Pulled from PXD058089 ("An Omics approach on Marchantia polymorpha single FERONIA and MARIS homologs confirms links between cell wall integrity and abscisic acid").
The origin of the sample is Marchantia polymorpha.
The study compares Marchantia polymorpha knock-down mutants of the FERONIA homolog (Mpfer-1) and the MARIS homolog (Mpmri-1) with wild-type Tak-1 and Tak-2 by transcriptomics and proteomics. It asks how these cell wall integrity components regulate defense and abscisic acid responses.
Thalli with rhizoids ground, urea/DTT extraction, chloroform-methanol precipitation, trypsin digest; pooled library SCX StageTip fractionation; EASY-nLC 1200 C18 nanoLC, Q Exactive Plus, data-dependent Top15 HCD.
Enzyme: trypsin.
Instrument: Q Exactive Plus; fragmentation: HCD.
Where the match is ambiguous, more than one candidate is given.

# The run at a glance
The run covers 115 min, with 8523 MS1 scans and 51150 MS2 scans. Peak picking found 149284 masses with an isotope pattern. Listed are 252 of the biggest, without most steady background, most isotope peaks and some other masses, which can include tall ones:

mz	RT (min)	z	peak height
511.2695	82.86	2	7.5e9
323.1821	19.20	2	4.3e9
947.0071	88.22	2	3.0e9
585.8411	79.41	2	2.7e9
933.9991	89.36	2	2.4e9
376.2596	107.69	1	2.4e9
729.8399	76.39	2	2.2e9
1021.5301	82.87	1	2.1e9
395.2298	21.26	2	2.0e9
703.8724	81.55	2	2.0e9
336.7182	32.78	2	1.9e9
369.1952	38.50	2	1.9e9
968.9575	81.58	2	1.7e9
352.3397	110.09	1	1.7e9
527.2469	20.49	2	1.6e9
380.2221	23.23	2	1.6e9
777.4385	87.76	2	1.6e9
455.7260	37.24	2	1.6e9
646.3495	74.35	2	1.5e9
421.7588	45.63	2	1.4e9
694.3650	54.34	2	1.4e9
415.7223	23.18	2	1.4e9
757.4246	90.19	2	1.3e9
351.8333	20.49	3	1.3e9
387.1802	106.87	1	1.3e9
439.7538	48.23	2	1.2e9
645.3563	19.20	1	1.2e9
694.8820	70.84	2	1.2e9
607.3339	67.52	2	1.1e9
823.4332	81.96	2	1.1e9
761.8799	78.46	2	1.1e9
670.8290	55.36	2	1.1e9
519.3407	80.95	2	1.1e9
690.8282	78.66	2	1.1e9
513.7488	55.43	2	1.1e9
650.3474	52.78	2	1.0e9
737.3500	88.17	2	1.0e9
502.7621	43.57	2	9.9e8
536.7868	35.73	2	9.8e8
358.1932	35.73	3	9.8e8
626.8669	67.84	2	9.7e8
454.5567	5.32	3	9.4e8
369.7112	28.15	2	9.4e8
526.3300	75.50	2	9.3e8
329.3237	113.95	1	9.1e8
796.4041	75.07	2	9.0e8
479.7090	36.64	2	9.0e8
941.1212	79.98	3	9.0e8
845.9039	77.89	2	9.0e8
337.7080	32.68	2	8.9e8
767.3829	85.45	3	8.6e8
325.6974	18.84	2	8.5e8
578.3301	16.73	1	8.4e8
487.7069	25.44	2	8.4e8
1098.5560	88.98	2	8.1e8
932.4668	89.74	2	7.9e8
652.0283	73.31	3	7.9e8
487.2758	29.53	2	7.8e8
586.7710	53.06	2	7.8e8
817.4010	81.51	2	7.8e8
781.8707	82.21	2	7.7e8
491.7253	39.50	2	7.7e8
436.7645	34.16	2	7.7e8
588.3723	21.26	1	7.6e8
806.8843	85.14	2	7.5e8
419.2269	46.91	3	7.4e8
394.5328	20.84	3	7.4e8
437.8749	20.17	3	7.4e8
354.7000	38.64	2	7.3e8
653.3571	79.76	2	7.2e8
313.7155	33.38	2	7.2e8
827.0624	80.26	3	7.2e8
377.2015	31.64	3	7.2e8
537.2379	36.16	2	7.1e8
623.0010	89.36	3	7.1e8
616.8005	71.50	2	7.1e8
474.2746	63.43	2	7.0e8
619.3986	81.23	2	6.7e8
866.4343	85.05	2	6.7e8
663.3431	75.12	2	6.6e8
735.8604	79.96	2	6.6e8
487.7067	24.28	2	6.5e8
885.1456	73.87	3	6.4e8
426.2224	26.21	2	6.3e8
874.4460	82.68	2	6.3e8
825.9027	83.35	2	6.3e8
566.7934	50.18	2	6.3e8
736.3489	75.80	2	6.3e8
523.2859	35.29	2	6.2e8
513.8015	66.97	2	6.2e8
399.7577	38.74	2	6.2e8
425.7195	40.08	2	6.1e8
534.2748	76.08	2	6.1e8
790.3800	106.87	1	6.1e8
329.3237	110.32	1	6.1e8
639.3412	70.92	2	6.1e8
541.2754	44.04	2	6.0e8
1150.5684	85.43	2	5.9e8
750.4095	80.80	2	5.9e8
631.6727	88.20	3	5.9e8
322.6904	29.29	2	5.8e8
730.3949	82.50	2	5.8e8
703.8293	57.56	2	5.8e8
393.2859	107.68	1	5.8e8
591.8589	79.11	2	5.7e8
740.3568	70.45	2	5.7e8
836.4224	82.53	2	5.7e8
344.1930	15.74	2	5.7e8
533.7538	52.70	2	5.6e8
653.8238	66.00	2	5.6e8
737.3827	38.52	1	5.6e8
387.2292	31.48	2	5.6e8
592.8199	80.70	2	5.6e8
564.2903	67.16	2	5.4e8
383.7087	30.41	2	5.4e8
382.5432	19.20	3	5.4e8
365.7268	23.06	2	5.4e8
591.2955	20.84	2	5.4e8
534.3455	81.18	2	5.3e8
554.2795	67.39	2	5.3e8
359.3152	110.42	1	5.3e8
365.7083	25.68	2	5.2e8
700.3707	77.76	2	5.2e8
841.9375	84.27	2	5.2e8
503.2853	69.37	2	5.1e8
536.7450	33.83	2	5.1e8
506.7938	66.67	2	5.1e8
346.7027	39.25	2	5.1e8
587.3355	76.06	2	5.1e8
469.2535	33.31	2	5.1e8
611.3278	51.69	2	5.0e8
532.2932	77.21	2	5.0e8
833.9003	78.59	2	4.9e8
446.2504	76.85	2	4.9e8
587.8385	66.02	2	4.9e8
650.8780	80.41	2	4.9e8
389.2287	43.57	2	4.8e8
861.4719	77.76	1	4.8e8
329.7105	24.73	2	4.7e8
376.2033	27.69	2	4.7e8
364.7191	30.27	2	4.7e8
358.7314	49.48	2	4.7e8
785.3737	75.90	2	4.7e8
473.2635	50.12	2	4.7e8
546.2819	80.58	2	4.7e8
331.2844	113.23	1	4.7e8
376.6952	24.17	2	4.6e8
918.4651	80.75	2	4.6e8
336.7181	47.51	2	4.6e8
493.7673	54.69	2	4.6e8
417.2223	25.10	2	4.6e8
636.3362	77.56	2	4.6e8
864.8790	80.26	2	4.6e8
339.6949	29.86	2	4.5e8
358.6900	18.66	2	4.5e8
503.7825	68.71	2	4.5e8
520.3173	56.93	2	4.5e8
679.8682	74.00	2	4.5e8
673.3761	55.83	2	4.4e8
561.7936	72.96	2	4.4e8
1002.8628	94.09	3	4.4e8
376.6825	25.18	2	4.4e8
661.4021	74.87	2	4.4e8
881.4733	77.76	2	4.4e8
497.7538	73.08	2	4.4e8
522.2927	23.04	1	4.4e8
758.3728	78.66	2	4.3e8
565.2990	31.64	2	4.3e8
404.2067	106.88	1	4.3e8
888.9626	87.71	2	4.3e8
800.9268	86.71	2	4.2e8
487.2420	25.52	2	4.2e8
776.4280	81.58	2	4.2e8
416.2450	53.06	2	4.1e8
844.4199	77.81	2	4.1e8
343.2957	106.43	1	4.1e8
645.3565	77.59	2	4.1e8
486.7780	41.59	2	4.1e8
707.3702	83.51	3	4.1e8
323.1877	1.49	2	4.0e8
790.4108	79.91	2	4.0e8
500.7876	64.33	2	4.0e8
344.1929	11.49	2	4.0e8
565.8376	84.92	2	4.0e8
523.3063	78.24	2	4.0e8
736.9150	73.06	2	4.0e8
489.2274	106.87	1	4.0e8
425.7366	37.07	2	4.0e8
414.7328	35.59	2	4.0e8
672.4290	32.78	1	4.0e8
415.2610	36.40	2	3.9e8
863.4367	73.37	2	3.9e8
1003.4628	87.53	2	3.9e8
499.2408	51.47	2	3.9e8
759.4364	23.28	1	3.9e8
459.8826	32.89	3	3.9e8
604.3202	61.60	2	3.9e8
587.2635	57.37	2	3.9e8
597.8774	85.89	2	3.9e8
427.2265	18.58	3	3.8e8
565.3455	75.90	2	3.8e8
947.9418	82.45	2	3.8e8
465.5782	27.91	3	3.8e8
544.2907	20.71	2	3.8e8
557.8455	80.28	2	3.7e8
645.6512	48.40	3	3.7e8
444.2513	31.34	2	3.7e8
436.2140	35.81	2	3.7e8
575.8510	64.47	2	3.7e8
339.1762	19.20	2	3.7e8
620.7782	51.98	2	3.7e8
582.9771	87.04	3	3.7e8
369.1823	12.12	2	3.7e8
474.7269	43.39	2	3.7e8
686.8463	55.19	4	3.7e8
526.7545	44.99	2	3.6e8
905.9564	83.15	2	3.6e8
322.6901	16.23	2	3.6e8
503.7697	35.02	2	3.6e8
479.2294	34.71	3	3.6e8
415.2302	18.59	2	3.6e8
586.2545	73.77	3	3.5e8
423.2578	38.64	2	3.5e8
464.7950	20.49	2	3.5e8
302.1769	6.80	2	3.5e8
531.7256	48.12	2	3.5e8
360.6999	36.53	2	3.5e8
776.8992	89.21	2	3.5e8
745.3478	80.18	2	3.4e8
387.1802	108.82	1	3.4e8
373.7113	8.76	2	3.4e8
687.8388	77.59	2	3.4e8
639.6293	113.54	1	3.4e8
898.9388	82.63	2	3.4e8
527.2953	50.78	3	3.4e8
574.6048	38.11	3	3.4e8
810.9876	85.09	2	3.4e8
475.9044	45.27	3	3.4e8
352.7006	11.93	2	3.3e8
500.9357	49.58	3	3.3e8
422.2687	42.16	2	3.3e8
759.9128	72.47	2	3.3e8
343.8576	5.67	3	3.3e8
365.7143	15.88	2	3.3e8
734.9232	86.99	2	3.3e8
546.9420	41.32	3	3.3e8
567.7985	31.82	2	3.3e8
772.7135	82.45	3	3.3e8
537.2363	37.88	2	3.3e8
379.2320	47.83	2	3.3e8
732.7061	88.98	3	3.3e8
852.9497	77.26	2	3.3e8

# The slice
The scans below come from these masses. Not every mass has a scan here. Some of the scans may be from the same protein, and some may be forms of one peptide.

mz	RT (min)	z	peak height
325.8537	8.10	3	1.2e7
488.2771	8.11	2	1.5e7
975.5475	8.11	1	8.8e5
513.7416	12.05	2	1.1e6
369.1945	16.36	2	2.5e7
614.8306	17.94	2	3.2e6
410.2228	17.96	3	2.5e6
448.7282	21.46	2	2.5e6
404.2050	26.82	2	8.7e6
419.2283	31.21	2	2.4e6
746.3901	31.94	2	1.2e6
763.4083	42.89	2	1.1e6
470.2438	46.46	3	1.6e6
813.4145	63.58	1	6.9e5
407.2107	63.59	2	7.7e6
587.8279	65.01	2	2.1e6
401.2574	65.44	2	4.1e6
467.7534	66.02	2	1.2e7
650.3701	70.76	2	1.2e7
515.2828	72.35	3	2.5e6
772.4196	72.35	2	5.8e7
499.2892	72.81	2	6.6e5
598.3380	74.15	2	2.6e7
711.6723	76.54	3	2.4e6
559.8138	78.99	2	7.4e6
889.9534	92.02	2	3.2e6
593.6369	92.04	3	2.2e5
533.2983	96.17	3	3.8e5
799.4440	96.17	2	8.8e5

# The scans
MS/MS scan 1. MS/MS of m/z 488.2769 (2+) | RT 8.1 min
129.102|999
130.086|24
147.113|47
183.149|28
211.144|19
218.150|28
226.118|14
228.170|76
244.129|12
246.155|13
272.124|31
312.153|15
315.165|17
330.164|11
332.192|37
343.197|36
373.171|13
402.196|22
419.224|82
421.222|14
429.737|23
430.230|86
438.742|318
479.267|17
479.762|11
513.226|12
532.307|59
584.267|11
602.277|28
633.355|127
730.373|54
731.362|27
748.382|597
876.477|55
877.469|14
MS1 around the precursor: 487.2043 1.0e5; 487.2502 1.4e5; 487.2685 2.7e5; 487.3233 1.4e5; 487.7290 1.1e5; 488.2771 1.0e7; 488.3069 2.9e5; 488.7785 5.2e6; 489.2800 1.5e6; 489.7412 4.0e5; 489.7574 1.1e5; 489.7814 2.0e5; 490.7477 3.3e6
Call: VKDTLSNAK
Posterior probability: 99%
Labelled peaks: y1-H2O+ (129.10) | y7+ (748.38) | y8++ (438.74) | y6+ (633.36) | y8-NH3++ (430.23) | y4+ (419.22) | b2+ (228.17) | y5+ (532.31) | y8+ (876.48) | y7-H2O+ (730.37) | y1+ (147.11) | y3+ (332.19) | b3+ (343.20) | y2+ (218.15) | y7-NH3+ (731.36) | y1-NH3+ (130.09) | y8-H2O++ (429.74) | y4-NH3+ (402.20) | b2-NH3+ (211.14) | prec-H2O++ (479.27) | y3-NH3+ (315.17) | int. DTL-H2O (312.15) | int. KD (244.13) | int. DTL (330.16) | prec-NH3++ (479.76)

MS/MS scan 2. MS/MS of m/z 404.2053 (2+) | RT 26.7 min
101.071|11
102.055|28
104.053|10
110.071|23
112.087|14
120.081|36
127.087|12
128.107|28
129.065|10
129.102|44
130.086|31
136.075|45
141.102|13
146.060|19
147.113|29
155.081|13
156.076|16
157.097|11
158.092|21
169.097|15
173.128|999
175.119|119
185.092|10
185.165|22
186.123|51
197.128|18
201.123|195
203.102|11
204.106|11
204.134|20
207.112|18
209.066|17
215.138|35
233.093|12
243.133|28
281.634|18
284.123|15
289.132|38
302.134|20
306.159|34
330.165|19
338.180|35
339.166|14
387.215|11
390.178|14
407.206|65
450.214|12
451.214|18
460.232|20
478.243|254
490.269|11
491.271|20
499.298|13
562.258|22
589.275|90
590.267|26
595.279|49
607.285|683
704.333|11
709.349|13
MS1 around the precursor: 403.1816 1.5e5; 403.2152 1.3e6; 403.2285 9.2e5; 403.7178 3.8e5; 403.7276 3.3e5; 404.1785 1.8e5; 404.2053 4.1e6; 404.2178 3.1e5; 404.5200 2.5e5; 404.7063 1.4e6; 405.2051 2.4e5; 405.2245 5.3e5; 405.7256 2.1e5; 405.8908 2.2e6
Call: SLEATMR
Posterior probability: 99%
Labelled peaks: a2+ (173.13) | y5+ (607.29) | y4+ (478.24) | b2+ (201.12) | y1+ (175.12) | y5-H2O+ (589.28) | y3+ (407.21) | y2-NH3+ (289.13) | int. LE-CO (215.14) | y2+ (306.16) | immonium E (102.06) | int. LE (243.13) | y1-NH3+ (158.09) | int. EAT (302.13) | y4-H2O+ (460.23) | b3+ (330.17) | int. EAT-H2O (284.12) | immonium R-NH3 (112.09) | y3-NH3+ (390.18) | int. TM (233.09) | immonium M (104.05)

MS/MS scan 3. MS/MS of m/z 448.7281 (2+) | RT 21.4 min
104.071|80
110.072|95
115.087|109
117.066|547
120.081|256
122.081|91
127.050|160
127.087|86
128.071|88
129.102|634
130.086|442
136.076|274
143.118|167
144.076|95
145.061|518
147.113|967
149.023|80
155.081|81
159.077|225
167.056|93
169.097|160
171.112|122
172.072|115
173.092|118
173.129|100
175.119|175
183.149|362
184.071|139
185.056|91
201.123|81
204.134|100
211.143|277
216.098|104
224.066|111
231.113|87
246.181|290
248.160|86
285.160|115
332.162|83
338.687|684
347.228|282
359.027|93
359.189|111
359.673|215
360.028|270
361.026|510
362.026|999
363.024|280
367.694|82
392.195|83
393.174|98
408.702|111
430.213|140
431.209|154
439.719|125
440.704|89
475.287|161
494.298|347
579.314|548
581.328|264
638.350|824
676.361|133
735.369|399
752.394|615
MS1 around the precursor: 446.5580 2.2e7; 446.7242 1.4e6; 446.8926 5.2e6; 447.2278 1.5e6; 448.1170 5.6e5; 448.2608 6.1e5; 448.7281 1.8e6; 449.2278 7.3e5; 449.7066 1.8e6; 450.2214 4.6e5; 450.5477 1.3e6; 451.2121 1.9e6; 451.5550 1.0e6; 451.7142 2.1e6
Call: GSNGSFTVK
Posterior probability: 99%
Labelled peaks: y1+ (147.11) | y6+ (638.35) | y1-H2O+ (129.10) | y7+ (752.39) | a2+ (117.07) | b2+ (145.06) | y1-NH3+ (130.09) | y7-NH3+ (735.37) | y4+ (494.30) | y2+ (246.18) | y3+ (347.23) | y5+ (581.33) | immonium F (120.08) | b2-H2O+ (127.05) | prec-H2O++ (439.72) | int. NG (172.07) | int. TV-CO (173.13) | int. GSFT (393.17) | int. NG-CO (144.08) | y7-H2O++ (367.69) | int. TV (201.12)

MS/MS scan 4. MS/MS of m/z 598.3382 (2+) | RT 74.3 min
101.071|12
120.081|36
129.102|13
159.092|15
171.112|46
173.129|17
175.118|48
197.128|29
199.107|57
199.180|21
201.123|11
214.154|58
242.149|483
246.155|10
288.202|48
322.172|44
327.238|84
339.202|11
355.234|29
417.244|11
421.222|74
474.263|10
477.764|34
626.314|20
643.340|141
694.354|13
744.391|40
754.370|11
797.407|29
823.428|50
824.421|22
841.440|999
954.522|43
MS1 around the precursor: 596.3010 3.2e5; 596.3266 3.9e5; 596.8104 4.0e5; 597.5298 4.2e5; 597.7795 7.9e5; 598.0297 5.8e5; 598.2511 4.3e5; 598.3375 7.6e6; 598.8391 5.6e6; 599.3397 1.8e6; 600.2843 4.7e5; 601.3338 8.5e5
Call: AGIIPTPEEIR
Posterior probability: 99%
Labelled peaks: y7+ (841.44) | b3+ (242.15) | y5+ (643.34) | a4+ (327.24) | y7++ (421.22) | a3+ (214.15) | int. PT (199.11) | y7-H2O+ (823.43) | y1+ (175.12) | y2+ (288.20) | int. GI (171.11) | y5++ (322.17) | y8+ (954.52) | y6+ (744.39) | y8++ (477.76) | b4+ (355.23) | y5-NH3+ (626.31) | a2+ (101.07) | y3+ (417.24)

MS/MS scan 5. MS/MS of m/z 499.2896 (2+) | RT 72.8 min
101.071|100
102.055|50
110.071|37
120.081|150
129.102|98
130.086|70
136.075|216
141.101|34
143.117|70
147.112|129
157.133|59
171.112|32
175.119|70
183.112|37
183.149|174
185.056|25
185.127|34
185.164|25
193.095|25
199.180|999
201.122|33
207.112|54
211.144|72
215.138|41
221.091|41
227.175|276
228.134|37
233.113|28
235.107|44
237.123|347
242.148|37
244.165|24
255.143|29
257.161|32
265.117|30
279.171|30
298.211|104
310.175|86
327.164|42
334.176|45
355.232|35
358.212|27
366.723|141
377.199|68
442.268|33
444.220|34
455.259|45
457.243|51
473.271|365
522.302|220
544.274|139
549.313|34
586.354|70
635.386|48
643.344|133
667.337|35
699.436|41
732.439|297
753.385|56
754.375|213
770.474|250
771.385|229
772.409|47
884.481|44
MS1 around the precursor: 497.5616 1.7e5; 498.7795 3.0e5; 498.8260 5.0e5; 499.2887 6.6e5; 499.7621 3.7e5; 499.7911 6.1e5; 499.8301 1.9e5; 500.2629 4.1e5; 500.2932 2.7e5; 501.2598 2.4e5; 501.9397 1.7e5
Call: LIQVSFYK
Posterior probability: 99%
Labelled peaks: a2+ (199.18) | b2+ (227.18) | immonium Y (136.08) | y6-NH3+ (754.38) | immonium F (120.08) | y4+ (544.27) | y5+ (643.34) | y1+ (147.11) | immonium Q (101.07) | y1-H2O+ (129.10) | y2+ (310.18) | y1-NH3+ (130.09) | y6-H2O++ (377.20) | y6-H2O+ (753.39) | int. SF-CO (207.11) | y3+ (457.24) | int. VSF (334.18) | y7+ (884.48) | int. SF (235.11) | int. IQ (242.15) | int. QV (228.13) | b3+ (355.23)

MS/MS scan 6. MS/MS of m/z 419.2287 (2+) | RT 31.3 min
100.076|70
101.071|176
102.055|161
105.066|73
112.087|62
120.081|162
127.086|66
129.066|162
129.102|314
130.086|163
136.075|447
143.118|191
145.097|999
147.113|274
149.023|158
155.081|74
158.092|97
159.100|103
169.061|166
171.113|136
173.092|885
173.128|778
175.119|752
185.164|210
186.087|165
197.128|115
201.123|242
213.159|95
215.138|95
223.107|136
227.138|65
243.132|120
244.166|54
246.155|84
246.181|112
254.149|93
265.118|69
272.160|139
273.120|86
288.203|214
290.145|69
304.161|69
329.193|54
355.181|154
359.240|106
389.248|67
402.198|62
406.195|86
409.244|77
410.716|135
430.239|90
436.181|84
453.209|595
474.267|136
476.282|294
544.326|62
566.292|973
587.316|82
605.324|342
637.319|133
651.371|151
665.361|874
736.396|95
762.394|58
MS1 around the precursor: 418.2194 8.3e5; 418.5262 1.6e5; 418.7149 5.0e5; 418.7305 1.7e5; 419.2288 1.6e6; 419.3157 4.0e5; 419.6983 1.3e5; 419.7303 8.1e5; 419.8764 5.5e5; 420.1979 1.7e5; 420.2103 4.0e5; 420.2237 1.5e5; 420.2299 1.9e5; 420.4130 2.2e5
Call: TAVLYDR
Posterior probability: 98%
Labelled peaks: a2+ (145.10) | y4+ (566.29) | b2+ (173.09) | y5+ (665.36) | y1+ (175.12) | y3+ (453.21) | immonium Y (136.08) | int. VL-CO (185.16) | int. AV-CO (143.12) | b3+ (272.16) | int. AV (171.11) | prec-NH3++ (410.72) | y1-NH3+ (158.09) | y6+ (736.40) | int. VL (213.16) | b3-H2O+ (254.15) | y2-NH3+ (273.12) | y3-NH3+ (436.18) | b2-H2O+ (155.08) | y2+ (290.15) | immonium R-NH3 (112.09) | a3+ (244.17)

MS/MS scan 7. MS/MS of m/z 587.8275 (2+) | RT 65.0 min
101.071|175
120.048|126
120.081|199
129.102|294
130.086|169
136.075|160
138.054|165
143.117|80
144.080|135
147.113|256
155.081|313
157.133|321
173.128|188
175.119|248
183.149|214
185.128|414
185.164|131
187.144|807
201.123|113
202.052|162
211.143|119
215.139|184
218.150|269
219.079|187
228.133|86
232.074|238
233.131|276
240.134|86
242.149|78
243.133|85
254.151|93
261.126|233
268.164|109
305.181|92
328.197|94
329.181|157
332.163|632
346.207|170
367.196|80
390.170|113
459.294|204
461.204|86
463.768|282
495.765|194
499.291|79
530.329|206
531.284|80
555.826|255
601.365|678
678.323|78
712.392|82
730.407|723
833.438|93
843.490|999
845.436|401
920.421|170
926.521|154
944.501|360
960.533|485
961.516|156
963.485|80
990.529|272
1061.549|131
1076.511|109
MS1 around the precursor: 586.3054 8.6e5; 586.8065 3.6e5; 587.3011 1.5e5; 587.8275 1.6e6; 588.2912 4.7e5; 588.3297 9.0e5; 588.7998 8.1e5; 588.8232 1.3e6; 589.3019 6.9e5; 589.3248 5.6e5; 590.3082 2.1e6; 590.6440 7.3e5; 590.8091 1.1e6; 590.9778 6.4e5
Call: LAM(+15.99)LEAALQAK
Posterior probability: 99%
Labelled peaks: y8+ (843.49) | y7+ (730.41) | y6+ (601.37) | b3+ (332.16) | b2+ (185.13) | a2+ (157.13) | y1-H2O+ (129.10) | y9-CH4SO++ (463.77) | int. M(+15.99)L-CO (233.13) | y9+ (990.53) | y2+ (218.15) | y1+ (147.11) | prec-CH4SO++ (555.83) | int. M(+15.99)L (261.13) | y5+ (530.33) | y4+ (459.29) | y9++ (495.77) | int. AM(+15.99) (219.08) | int. LE-CO (215.14) | immonium Q (101.07) | y3+ (346.21) | y1-NH3+ (130.09) | y3-NH3+ (329.18) | y9-CH4SO+ (926.52) | y2-NH3+ (201.12) | int. M(+15.99)LE (390.17) | b3-CH4SO+ (268.16) | y3-H2O+ (328.20) | int. AM(+15.99)LE (461.20) | int. LE (243.13) | y7-H2O+ (712.39) | y10++ (531.28) | int. LQ (242.15)

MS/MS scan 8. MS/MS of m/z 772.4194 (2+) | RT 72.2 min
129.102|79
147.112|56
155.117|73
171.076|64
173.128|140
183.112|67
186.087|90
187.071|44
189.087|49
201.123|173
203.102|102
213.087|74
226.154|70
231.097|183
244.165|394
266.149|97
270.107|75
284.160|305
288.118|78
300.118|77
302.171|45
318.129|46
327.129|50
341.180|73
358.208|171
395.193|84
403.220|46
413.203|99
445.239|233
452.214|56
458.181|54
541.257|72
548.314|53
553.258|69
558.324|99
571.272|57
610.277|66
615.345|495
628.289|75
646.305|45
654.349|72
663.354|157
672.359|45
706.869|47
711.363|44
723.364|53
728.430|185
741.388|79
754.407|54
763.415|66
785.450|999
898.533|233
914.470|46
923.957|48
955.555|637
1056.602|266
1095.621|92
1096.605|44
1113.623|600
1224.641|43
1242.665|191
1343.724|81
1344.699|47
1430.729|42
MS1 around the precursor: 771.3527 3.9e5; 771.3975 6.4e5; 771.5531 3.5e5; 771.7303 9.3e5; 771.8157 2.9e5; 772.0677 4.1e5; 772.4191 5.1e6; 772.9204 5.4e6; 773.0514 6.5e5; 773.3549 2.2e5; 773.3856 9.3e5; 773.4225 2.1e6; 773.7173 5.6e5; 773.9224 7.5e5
Call: LSTEGTGLGLGLSNPK
Posterior probability: 99%
Labelled peaks: y8+ (785.45) | y10+ (955.56) | y12+ (1113.62) | y6+ (615.35) | y2+ (244.17) | b3-H2O+ (284.16) | y11+ (1056.60) | y9+ (898.53) | y4+ (445.24) | y13+ (1242.67) | y7+ (728.43) | int. TE (231.10) | b2+ (201.12) | y3+ (358.21) | y14-H2O++ (663.35) | a2+ (173.13) | int. TE-CO (203.10) | y5+ (558.32) | b4-H2O+ (413.20) | y12-H2O+ (1095.62) | y14+ (1343.72) | y1-H2O+ (129.10) | int. TEG (288.12) | int. STE-H2O (300.12) | b7-H2O+ (628.29) | int. TEG-H2O (270.11) | int. TE-H2O (213.09) | y3-NH3+ (341.18) | y2-H2O+ (226.15) | b2-H2O+ (183.11) | prec-H2O++ (763.42) | int. ST-H2O (171.08) | b6-H2O+ (571.27) | y1+ (147.11) | y12-H2O++ (548.31) | int. ST (189.09) | y15-H2O++ (706.87) | int. STE (318.13) | b3+ (302.17) | y14++ (672.36) | b7+ (646.31) | y12-NH3+ (1096.61) | int. EG (187.07)

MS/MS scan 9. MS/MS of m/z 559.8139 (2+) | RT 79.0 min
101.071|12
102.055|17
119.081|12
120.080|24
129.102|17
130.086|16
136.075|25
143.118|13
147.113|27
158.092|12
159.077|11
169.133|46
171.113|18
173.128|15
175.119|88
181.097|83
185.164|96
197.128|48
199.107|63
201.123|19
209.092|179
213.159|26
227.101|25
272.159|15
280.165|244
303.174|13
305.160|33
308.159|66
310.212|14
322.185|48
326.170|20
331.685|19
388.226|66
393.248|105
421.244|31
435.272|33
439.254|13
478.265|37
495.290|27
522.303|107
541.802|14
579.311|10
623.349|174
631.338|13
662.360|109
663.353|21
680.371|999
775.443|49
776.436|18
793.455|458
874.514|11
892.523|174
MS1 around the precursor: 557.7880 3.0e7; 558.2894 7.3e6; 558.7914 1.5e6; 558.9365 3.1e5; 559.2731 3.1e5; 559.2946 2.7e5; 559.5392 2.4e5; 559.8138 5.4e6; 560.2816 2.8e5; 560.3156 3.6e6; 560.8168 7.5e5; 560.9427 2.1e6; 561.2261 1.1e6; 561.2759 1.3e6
Call: EPVLGTSLFR
Posterior probability: 99%
Labelled peaks: y6+ (680.37) | y7+ (793.46) | b2-H2O+ (209.09) | y5+ (623.35) | y8+ (892.52) | y6-H2O+ (662.36) | y4+ (522.30) | int. VL-CO (185.16) | y1+ (175.12) | y7-H2O++ (388.23) | b3-H2O+ (308.16) | a2+ (199.11) | y7-H2O+ (775.44) | int. PV (197.13) | y2+ (322.19) | int. PV-CO (169.13) | b5-H2O+ (478.27) | y3+ (435.27) | y2-NH3+ (305.16) | b4-H2O+ (421.24) | y9++ (495.29) | int. VL (213.16) | b2+ (227.10) | immonium F (120.08) | b3+ (326.17) | int. SL (201.12) | y6-H2O++ (331.69) | int. LG (171.11) | a1+ (102.06) | int. SL-CO (173.13) | int. LGT (272.16) | int. PVL (310.21) | int. LG-CO (143.12) | b4+ (439.25) | y5-H2O++ (303.17) | y1-NH3+ (158.09) | int. GT (159.08) | y8-H2O+ (874.51) | b6-H2O+ (579.31)

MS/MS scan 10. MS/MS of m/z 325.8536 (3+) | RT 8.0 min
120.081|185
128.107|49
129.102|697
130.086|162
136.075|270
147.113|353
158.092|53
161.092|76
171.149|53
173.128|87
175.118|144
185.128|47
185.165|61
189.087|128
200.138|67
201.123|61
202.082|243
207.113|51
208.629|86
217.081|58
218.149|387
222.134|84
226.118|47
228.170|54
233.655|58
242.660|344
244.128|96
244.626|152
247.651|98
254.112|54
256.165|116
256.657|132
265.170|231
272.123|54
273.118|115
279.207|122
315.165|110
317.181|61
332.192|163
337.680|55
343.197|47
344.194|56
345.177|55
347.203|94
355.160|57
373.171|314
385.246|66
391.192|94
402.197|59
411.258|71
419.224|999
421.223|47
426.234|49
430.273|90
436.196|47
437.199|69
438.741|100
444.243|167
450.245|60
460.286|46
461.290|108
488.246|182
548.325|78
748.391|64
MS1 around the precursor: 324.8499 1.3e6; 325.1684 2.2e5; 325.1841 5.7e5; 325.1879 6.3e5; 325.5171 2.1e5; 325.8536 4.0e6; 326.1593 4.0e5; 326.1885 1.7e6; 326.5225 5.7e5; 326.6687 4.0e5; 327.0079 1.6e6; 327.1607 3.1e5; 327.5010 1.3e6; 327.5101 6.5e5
Same neutral mass as scan 1, at another charge and at about the same time. The peaks in common include that scan's b2+, b3+, y1+, y2+, y3+, y4+ and y8++.
Call: VKDTLSNAK
Posterior probability: 99%
Labelled peaks: y4+ (419.22) | y1-H2O+ (129.10) | y2+ (218.15) | y1+ (147.11) | b4+ (444.24) | y3+ (332.19) | y1-NH3+ (130.09) | int. SNA (273.12) | y3-NH3+ (315.17) | y8++ (438.74) | y2-H2O+ (200.14) | y6++ (317.18) | y2-NH3+ (201.12) | y4-NH3+ (402.20) | int. KDT (345.18) | b2+ (228.17) | b4-H2O+ (426.23) | b3+ (343.20)

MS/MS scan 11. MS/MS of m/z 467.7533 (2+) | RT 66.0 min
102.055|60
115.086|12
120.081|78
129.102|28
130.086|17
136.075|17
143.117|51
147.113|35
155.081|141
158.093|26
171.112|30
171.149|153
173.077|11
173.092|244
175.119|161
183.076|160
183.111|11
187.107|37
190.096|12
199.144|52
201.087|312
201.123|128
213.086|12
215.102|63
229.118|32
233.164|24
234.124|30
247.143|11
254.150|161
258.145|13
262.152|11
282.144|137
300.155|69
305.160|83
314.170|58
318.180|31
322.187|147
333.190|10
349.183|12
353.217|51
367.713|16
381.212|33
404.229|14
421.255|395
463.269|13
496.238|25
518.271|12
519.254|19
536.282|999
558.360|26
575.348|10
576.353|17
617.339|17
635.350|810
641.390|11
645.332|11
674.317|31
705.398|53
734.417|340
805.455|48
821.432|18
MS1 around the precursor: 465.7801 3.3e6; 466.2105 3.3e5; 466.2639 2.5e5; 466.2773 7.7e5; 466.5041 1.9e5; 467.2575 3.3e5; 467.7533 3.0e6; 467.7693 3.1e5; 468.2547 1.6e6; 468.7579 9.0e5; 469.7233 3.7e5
Call: EAVVDVFR
Posterior probability: 99%
Labelled peaks: y4+ (536.28) | y5+ (635.35) | y3+ (421.26) | y6+ (734.42) | b2+ (201.09) | a2+ (173.09) | y1+ (175.12) | b2-H2O+ (183.08) | int. VV-CO (171.15) | y2+ (322.19) | b3-H2O+ (282.14) | y2-NH3+ (305.16) | immonium F (120.08) | b3+ (300.16) | int. VD (215.10) | a1+ (102.06) | int. VVD (314.17) | int. VV (199.14) | int. AV-CO (143.12) | y7+ (805.46) | int. VD-CO (187.11) | b4-H2O+ (381.21) | y5++ (318.18) | int. AV (171.11) | y1-NH3+ (158.09) | b5-H2O+ (496.24) | y4-NH3+ (519.25) | y5-H2O+ (617.34) | y6++ (367.71) | y3-NH3+ (404.23) | y4-H2O+ (518.27) | int. VF (247.14)

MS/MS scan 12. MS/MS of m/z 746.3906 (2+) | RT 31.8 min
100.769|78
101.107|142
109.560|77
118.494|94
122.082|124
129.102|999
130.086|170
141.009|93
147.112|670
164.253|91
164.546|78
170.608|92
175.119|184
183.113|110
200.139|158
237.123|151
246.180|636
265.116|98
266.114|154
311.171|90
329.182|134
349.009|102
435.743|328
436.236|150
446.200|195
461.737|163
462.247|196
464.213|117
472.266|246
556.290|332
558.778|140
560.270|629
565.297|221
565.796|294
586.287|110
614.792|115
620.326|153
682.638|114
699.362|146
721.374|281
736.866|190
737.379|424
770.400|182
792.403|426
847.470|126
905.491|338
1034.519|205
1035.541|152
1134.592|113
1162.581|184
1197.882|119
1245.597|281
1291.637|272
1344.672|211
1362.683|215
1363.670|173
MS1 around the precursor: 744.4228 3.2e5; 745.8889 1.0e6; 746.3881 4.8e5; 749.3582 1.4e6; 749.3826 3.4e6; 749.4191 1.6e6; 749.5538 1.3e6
Call: KAEQELATSASEVK via the M+1 peak
Posterior probability: 99%
Labelled peaks: y1-H2O+ (129.10) | y1+ (147.11) | y2+ (246.18) | y8+ (792.40) | prec-NH3++ (737.38) | y9+ (905.49) | y7+ (721.37) | b12+ (1245.60) | y12+ (1291.64) | y13+ (1362.68) | b13+ (1344.67) | y10+ (1034.52) | y4+ (462.25) | y11+ (1162.58) | b7+ (770.40) | y1-NH3+ (130.09) | b2+ (200.14) | y6+ (620.33) | b8++ (436.24) | b6+ (699.36) | a1+ (101.11) | b11++ (558.78) | b3+ (329.18) | b12-NH3++ (614.79) | b2-NH3+ (183.11) | b5+ (586.29) | b3-H2O+ (311.17)

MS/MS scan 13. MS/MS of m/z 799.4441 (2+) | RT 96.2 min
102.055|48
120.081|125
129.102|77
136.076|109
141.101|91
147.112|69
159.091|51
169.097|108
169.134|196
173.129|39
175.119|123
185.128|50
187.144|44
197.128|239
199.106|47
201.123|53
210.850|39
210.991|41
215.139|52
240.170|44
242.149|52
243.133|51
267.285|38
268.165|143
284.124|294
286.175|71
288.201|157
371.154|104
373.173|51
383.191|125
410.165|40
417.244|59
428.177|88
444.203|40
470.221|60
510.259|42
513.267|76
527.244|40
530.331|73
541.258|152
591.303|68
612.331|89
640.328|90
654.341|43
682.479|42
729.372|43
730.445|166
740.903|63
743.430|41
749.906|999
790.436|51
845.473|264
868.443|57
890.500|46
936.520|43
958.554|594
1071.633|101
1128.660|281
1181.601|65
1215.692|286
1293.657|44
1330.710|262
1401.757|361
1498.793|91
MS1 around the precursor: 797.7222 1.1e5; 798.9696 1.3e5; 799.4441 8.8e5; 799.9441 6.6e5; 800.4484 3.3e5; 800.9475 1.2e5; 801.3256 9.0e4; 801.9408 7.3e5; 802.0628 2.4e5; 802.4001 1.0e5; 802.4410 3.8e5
Call: VPADSGIIDSLLELR
Posterior probability: 99%
Labelled peaks: y14++ (749.91) | y8+ (958.55) | y13+ (1401.76) | int. PAD (284.12) | y11+ (1215.69) | y10+ (1128.66) | y7+ (845.47) | y12+ (1330.71) | b2+ (197.13) | a2+ (169.13) | y6+ (730.45) | y2+ (288.20) | int. PADSGI (541.26) | b3+ (268.17) | b4+ (383.19) | y1+ (175.12) | int. PA (169.10) | int. PADS (371.15) | y9+ (1071.63) | int. PA-CO (141.10) | y14+ (1498.79) | b7+ (640.33) | a7+ (612.33) | int. PADSG (428.18) | y4+ (530.33) | y14-H2O++ (740.90) | b5+ (470.22) | y3+ (417.24) | b9+ (868.44) | int. SL (201.12) | int. LE-CO (215.14) | int. LE (243.13) | prec-H2O++ (790.44) | int. DSGI (373.17) | immonium E (102.06) | a3+ (240.17) | b6+ (527.24) | int. SL-CO (173.13)

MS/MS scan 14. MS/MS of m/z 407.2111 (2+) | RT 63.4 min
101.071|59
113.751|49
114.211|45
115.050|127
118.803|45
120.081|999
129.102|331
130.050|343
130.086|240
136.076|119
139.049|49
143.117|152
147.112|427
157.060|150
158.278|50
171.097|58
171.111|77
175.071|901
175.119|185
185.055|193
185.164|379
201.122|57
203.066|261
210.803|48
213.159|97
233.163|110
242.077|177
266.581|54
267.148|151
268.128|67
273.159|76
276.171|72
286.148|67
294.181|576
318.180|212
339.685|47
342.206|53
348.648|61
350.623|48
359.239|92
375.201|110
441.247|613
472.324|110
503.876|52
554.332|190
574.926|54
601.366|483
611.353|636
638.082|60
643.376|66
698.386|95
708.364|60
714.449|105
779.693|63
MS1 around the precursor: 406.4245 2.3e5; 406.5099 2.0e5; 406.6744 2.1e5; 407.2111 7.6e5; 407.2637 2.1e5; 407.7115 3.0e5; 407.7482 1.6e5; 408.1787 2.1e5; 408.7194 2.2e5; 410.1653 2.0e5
Call: DSGIFFK
Posterior probability: 99%
Labelled peaks: immonium F (120.08) | a2+ (175.07) | y5+ (611.35) | y3+ (441.25) | y2+ (294.18) | y1+ (147.11) | y1-H2O+ (129.10) | b2+ (203.07) | y1-NH3+ (130.09) | int. GIF (318.18) | b2-H2O+ (185.06) | y4+ (554.33) | b3-H2O+ (242.08) | int. GI-CO (143.12) | y6+ (698.39) | int. GI (171.11) | y2-H2O+ (276.17)

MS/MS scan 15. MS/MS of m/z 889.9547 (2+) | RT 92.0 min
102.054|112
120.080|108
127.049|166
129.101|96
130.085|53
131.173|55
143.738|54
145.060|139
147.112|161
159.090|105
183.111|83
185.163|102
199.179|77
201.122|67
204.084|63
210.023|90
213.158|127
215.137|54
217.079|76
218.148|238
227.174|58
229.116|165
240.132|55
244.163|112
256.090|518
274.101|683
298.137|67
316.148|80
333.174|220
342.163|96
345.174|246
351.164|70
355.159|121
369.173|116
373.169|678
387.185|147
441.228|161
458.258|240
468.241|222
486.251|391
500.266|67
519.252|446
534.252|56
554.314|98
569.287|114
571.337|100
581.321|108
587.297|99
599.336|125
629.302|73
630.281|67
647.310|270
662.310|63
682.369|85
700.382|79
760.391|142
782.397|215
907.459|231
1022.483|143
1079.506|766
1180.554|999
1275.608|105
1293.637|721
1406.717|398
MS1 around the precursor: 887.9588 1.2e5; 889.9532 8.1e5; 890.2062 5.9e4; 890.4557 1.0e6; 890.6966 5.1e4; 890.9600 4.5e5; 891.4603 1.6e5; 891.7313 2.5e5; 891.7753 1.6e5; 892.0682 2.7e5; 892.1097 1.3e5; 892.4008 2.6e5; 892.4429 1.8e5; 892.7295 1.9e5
Call: GSEVLLTGDFLQWDAK
Posterior probability: 99%
Labelled peaks: y10+ (1180.55) | y9+ (1079.51) | y11+ (1293.64) | b3+ (274.10) | b4+ (373.17) | b3-H2O+ (256.09) | y4+ (519.25) | y12+ (1406.72) | b5+ (486.25) | y5+ (647.31) | a4+ (345.17) | a5+ (458.26) | y2+ (218.15) | y7+ (907.46) | b5-H2O+ (468.24) | y3+ (333.17) | b2-H2O+ (127.05) | int. EV (229.12) | y1+ (147.11) | int. LTGD (387.19) | y8+ (1022.48) | y6+ (760.39) | b2+ (145.06) | int. VL (213.16) | b6+ (599.34) | b4-H2O+ (355.16) | immonium E (102.05) | b6-H2O+ (581.32) | immonium F (120.08) | immonium W (159.09) | int. VL-CO (185.16) | a6+ (571.34) | y1-H2O+ (129.10) | b7-H2O+ (682.37) | y3-NH3+ (316.15) | b7+ (700.38) | int. LL-CO (199.18) | int. SE (217.08) | y5-H2O+ (629.30) | y2-NH3+ (201.12) | y5-NH3+ (630.28) | int. LL (227.17) | int. LT (215.14) | y1-NH3+ (130.09)

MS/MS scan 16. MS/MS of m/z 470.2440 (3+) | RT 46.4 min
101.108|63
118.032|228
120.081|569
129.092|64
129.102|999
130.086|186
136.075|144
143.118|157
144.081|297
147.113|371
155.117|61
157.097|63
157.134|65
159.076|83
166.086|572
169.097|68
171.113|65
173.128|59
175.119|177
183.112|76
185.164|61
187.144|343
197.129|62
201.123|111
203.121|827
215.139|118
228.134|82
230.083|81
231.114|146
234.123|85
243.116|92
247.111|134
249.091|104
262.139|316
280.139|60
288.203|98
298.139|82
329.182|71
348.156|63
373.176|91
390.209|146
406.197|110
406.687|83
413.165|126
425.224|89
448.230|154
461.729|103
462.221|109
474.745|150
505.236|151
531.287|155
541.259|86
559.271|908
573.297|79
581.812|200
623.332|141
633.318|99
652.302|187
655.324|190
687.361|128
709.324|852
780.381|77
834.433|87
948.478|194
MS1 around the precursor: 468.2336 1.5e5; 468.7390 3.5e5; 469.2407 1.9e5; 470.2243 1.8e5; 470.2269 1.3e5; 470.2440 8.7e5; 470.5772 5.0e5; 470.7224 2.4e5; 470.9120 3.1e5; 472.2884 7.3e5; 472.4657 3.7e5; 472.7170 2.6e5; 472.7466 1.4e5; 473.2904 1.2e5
Call: VM(+15.99)TLNFKPAEDK
Posterior probability: 99%
Labelled peaks: y1-H2O+ (129.10) | y5+ (559.27) | immonium F (120.08) | y1+ (147.11) | y2+ (262.14) | y10++ (581.81) | y8+ (948.48) | y11++ (655.32) | y1-NH3+ (130.09) | y9++ (531.29) | y8++ (474.75) | b2+ (247.11) | y6+ (687.36) | int. PAED (413.17) | y4+ (462.22) | y3-H2O+ (373.18) | y7+ (834.43) | y5-H2O+ (541.26) | int. PAE (298.14) | y10-NH3++ (573.30) | b2-CH4SO+ (183.11) | int. TLN (329.18) | immonium K (101.11) | b3+ (348.16) | y5++ (280.14)

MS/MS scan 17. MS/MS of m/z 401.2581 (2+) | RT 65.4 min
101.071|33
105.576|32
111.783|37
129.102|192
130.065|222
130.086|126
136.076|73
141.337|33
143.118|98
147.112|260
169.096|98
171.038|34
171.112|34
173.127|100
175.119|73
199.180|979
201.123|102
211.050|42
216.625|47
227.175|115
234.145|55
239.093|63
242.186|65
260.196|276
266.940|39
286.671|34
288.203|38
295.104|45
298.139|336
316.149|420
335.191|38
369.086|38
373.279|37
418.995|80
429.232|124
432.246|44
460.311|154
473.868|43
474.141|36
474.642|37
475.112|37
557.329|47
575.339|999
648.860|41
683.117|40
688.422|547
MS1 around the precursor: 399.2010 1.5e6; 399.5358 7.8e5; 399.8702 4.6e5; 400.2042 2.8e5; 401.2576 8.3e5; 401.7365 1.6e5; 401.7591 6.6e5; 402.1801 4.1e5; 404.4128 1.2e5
Call: LIDSLLK
Posterior probability: 65%
Alternatives: ILDSIIK, 30%
Leucine and isoleucine cannot be told apart here.
Labelled peaks, taking the likeliest candidate: y5+ (575.34) | a2+ (199.18) | y6+ (688.42) | int. IDS (316.15) | int. IDS-H2O (298.14) | y2+ (260.20) | y1+ (147.11) | y1-H2O+ (129.10) | y4+ (460.31) | y1-NH3+ (130.09) | b4+ (429.23) | b2+ (227.18) | int. SL (201.12) | int. SL-CO (173.13) | y2-H2O+ (242.19) | y5-H2O+ (557.33) | y3+ (373.28)

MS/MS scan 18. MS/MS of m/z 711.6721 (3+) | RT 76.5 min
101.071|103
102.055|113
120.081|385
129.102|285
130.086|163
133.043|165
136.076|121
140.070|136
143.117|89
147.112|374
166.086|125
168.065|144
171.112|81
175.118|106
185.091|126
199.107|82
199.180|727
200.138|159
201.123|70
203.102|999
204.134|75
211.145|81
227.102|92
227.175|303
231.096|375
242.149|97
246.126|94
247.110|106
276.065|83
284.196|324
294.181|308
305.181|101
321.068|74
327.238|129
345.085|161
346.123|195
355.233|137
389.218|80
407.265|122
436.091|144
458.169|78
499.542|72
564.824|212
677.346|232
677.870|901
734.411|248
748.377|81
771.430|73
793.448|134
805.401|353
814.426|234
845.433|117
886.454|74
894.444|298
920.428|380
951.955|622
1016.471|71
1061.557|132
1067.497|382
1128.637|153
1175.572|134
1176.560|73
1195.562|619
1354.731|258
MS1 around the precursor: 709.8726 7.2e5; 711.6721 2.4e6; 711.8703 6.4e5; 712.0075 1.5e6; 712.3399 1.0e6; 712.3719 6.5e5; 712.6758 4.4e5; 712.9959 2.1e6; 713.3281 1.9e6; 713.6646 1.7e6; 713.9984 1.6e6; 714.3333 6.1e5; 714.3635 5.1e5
Call: TEDC(+57.02)C(+57.02)LPEPEREPILFK
Posterior probability: 99%
Labelled peaks: a2+ (203.10) | y11++ (677.87) | int. IL-CO (199.18) | y15++ (951.96) | immonium F (120.08) | b2+ (231.10) | y1+ (147.11) | y2+ (294.18) | int. IL (227.18) | y14++ (894.44) | y1-H2O+ (129.10) | y11+ (1354.73) | y12++ (734.41) | y13++ (814.43) | y9++ (564.82) | b3+ (346.12) | immonium C(cam) (133.04) | y1-NH3+ (130.09) | y9+ (1128.64) | int. DC(+57.02)C(+57.02) (436.09) | y3+ (407.27) | immonium E (102.06) | int. PE (227.10) | int. DC(+57.02) (276.07) | int. PE-CO (199.11) | int. LP (211.15) | y3++ (204.13) | int. C(+57.02)C(+57.02) (321.07) | y16++ (1016.47)

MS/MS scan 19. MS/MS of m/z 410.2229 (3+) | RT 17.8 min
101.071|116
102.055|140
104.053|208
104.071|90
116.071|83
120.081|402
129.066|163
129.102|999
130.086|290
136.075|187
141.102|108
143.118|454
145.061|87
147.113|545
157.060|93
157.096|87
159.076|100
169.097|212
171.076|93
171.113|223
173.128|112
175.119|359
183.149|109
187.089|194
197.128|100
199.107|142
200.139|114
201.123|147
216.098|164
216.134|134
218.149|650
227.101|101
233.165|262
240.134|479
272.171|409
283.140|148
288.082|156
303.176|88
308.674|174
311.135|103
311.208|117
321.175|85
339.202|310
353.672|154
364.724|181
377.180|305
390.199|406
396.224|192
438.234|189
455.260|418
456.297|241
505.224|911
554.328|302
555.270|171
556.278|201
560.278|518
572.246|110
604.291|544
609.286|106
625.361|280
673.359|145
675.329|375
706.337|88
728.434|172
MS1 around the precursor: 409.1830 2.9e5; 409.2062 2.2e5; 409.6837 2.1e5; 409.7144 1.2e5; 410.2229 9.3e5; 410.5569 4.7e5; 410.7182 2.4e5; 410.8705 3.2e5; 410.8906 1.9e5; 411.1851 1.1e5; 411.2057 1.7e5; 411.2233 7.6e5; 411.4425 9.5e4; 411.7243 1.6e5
Call: SKPAAVAVDGDAK
Posterior probability: 99%
Labelled peaks: y1-H2O+ (129.10) | y5+ (505.22) | y2+ (218.15) | y1+ (147.11) | y6+ (604.29) | int. PAA (240.13) | b5+ (455.26) | y4+ (390.20) | y7+ (675.33) | int. PAAV (339.20) | b6+ (554.33) | y1-NH3+ (130.09) | b7+ (625.36) | y4-NH3++ (187.09) | b5-NH3+ (438.23) | int. DGD (288.08) | y2-NH3+ (201.12) | b2-NH3+ (199.11) | b2+ (216.13) | y2-H2O+ (200.14) | b3++ (157.10)

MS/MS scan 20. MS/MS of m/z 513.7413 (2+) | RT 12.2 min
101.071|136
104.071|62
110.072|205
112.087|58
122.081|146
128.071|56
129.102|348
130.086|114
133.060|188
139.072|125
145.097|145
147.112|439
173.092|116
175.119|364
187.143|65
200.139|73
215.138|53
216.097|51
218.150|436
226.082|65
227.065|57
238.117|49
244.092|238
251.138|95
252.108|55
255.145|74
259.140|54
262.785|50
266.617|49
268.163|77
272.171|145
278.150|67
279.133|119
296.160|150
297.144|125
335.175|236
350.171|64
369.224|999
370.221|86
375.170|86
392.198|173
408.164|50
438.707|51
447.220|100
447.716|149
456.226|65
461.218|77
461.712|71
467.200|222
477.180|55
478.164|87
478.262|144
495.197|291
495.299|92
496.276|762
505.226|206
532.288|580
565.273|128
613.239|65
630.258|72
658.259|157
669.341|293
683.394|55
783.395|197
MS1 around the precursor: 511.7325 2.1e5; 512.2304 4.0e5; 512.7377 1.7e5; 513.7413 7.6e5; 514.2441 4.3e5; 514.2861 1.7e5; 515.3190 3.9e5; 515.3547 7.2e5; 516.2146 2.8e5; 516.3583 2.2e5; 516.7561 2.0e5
Call: DQNHYPPR
Posterior probability: 99%
Labelled peaks: y3+ (369.22) | y4+ (532.29) | y1+ (175.12) | y5+ (669.34) | b4+ (495.20) | b2+ (244.09) | y5++ (335.18) | a4+ (467.20) | prec-NH3++ (505.23) | immonium H (110.07) | y6+ (783.40) | y6++ (392.20) | b5+ (658.26) | y7-NH3++ (447.72) | y2+ (272.17) | immonium Q (101.07) | b4-NH3+ (478.16) | y2-NH3+ (255.15) | b2-H2O+ (226.08) | y7++ (456.23) | immonium R-NH3 (112.09) | b2-NH3+ (227.07) | int. NH (252.11) | b4-H2O+ (477.18) | a2+ (216.10)

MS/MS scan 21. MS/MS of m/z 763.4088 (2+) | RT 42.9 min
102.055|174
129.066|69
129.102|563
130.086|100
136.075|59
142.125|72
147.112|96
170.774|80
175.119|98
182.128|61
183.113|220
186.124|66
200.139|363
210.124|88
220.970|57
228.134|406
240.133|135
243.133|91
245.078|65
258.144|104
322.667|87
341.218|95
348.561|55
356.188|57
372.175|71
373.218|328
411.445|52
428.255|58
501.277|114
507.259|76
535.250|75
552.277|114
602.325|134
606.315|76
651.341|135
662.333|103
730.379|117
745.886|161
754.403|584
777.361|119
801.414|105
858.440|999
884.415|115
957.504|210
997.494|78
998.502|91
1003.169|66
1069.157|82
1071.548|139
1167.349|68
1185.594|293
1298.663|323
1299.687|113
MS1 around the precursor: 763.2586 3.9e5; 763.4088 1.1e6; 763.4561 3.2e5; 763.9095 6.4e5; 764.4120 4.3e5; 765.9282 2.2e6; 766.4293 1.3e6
Call: QVLNNVGAQTGAPTR
Posterior probability: 99%
Labelled peaks: y9+ (858.44) | prec-H2O++ (754.40) | b2+ (228.13) | a2+ (200.14) | y3+ (373.22) | y12+ (1185.59) | y10+ (957.50) | y11+ (1071.55) | b6-NH3+ (651.34) | y6+ (602.33) | y7+ (730.38) | b5-NH3+ (552.28) | y5+ (501.28) | y8+ (801.41) | y1+ (175.12) | b3+ (341.22) | b2-H2O+ (210.12) | int. GA (129.07) | y3-NH3+ (356.19)

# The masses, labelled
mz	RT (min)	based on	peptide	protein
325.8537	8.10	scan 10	VKDTLSNAK	Tyrosinase copper-binding domain-containing protein (A0AAF6BJQ2)
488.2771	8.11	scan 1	VKDTLSNAK	Tyrosinase copper-binding domain-containing protein (A0AAF6BJQ2)
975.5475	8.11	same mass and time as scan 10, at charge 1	VKDTLSNAK	Tyrosinase copper-binding domain-containing protein (A0AAF6BJQ2)
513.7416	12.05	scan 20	DQNHYPPR	Tyrosinase copper-binding domain-containing protein (A0AAF6BJQ2)
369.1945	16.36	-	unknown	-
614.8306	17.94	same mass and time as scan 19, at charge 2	SKPAAVAVDGDAK	AMP-activated protein kinase glycogen-binding domain-containing protein (A0AAF6AM98)
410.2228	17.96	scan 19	SKPAAVAVDGDAK	AMP-activated protein kinase glycogen-binding domain-containing protein (A0AAF6AM98)
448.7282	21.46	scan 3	GSNGSFTVK	AMP-activated protein kinase glycogen-binding domain-containing protein (A0AAF6AM98)
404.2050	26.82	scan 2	SLEATMR	AMP-activated protein kinase glycogen-binding domain-containing protein (A0AAF6AM98)
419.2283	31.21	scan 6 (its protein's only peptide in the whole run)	TAVLYDR	Adenylate kinase isoenzyme 6 homolog (A0A176VIG8) (rests on one peptide)
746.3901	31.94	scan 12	KAEQELATSASEVK via the M+1 peak	Uncharacterized protein (A0A176W470)
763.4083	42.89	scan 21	QVLNNVGAQTGAPTR	Beta-glucosidase (A0A176WAD0)
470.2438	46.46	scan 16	VM(+15.99)TLNFKPAEDK	Tyrosinase copper-binding domain-containing protein (A0AAF6BJQ2)
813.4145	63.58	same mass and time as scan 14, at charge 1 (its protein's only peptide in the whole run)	DSGIFFK	Uncharacterized protein (A0A176VJD7) (rests on one peptide)
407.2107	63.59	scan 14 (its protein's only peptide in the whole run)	DSGIFFK	Uncharacterized protein (A0A176VJD7) (rests on one peptide)
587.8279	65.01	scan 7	LAM(+15.99)LEAALQAK	Uncharacterized protein (A0A176W470)
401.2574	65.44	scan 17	LIDSLLK (I or L uncertain)	Beta-glucosidase (A0A176WAD0)
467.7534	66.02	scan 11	EAVVDVFR	Inositol-1-monophosphatase (A0AAF6AVB5)
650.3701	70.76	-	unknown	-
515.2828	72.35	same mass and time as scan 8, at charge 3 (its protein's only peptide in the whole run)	LSTEGTGLGLGLSNPK	PSII 6.1 kDa protein (A0A176WMQ3) (rests on one peptide)
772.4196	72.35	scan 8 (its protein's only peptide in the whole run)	LSTEGTGLGLGLSNPK	PSII 6.1 kDa protein (A0A176WMQ3) (rests on one peptide)
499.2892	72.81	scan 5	LIQVSFYK	Inositol-1-monophosphatase (A0AAF6AVB5)
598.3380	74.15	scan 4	AGIIPTPEEIR	Tyrosinase copper-binding domain-containing protein (A0AAF6BJQ2)
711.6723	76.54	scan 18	TEDC(+57.02)C(+57.02)LPEPEREPILFK	Tyrosinase copper-binding domain-containing protein (A0AAF6BJQ2)
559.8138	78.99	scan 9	EPVLGTSLFR	Tyrosinase copper-binding domain-containing protein (A0AAF6BJQ2)
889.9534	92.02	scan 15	GSEVLLTGDFLQWDAK	AMP-activated protein kinase glycogen-binding domain-containing protein (A0AAF6AM98)
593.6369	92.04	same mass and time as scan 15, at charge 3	GSEVLLTGDFLQWDAK	AMP-activated protein kinase glycogen-binding domain-containing protein (A0AAF6AM98)
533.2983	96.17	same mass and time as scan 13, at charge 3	VPADSGIIDSLLELR	Uncharacterized protein (A0A176W470)
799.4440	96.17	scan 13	VPADSGIIDSLLELR	Uncharacterized protein (A0A176W470)

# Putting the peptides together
- Scans 1, 4, 9, 10, 16, 18 and 20: 6 peptides of Tyrosinase copper-binding domain-containing protein (Mp_5g18380, A0AAF6BJQ2). These scans cover residues 48-57, 69-85, 234-264 and 403-411 of its 611 residues.
- Scans 2, 3, 15 and 19: 4 peptides of AMP-activated protein kinase glycogen-binding domain-containing protein (Mp_1g06650, A0AAF6AM98). These scans cover residues 95-110, 116-124, 204-216 and 245-251 of its 352 residues.
- Scans 5 and 11: 2 peptides of Inositol-1-monophosphatase (Mp_1g28700, A0AAF6AVB5). These scans cover residues 25-32 and 262-269 of its 272 residues.
- Scans 7, 12 and 13: 3 peptides of Uncharacterized protein (AXG93_3911s1130, A0A176W470). These scans cover residues 25-35, 40-54 and 70-83 of its 109 residues.
- Scans 17 and 21: 2 peptides of Beta-glucosidase (AXG93_3102s1620, A0A176WAD0). These scans cover residues 17-31 and 138-144 of its 496 residues.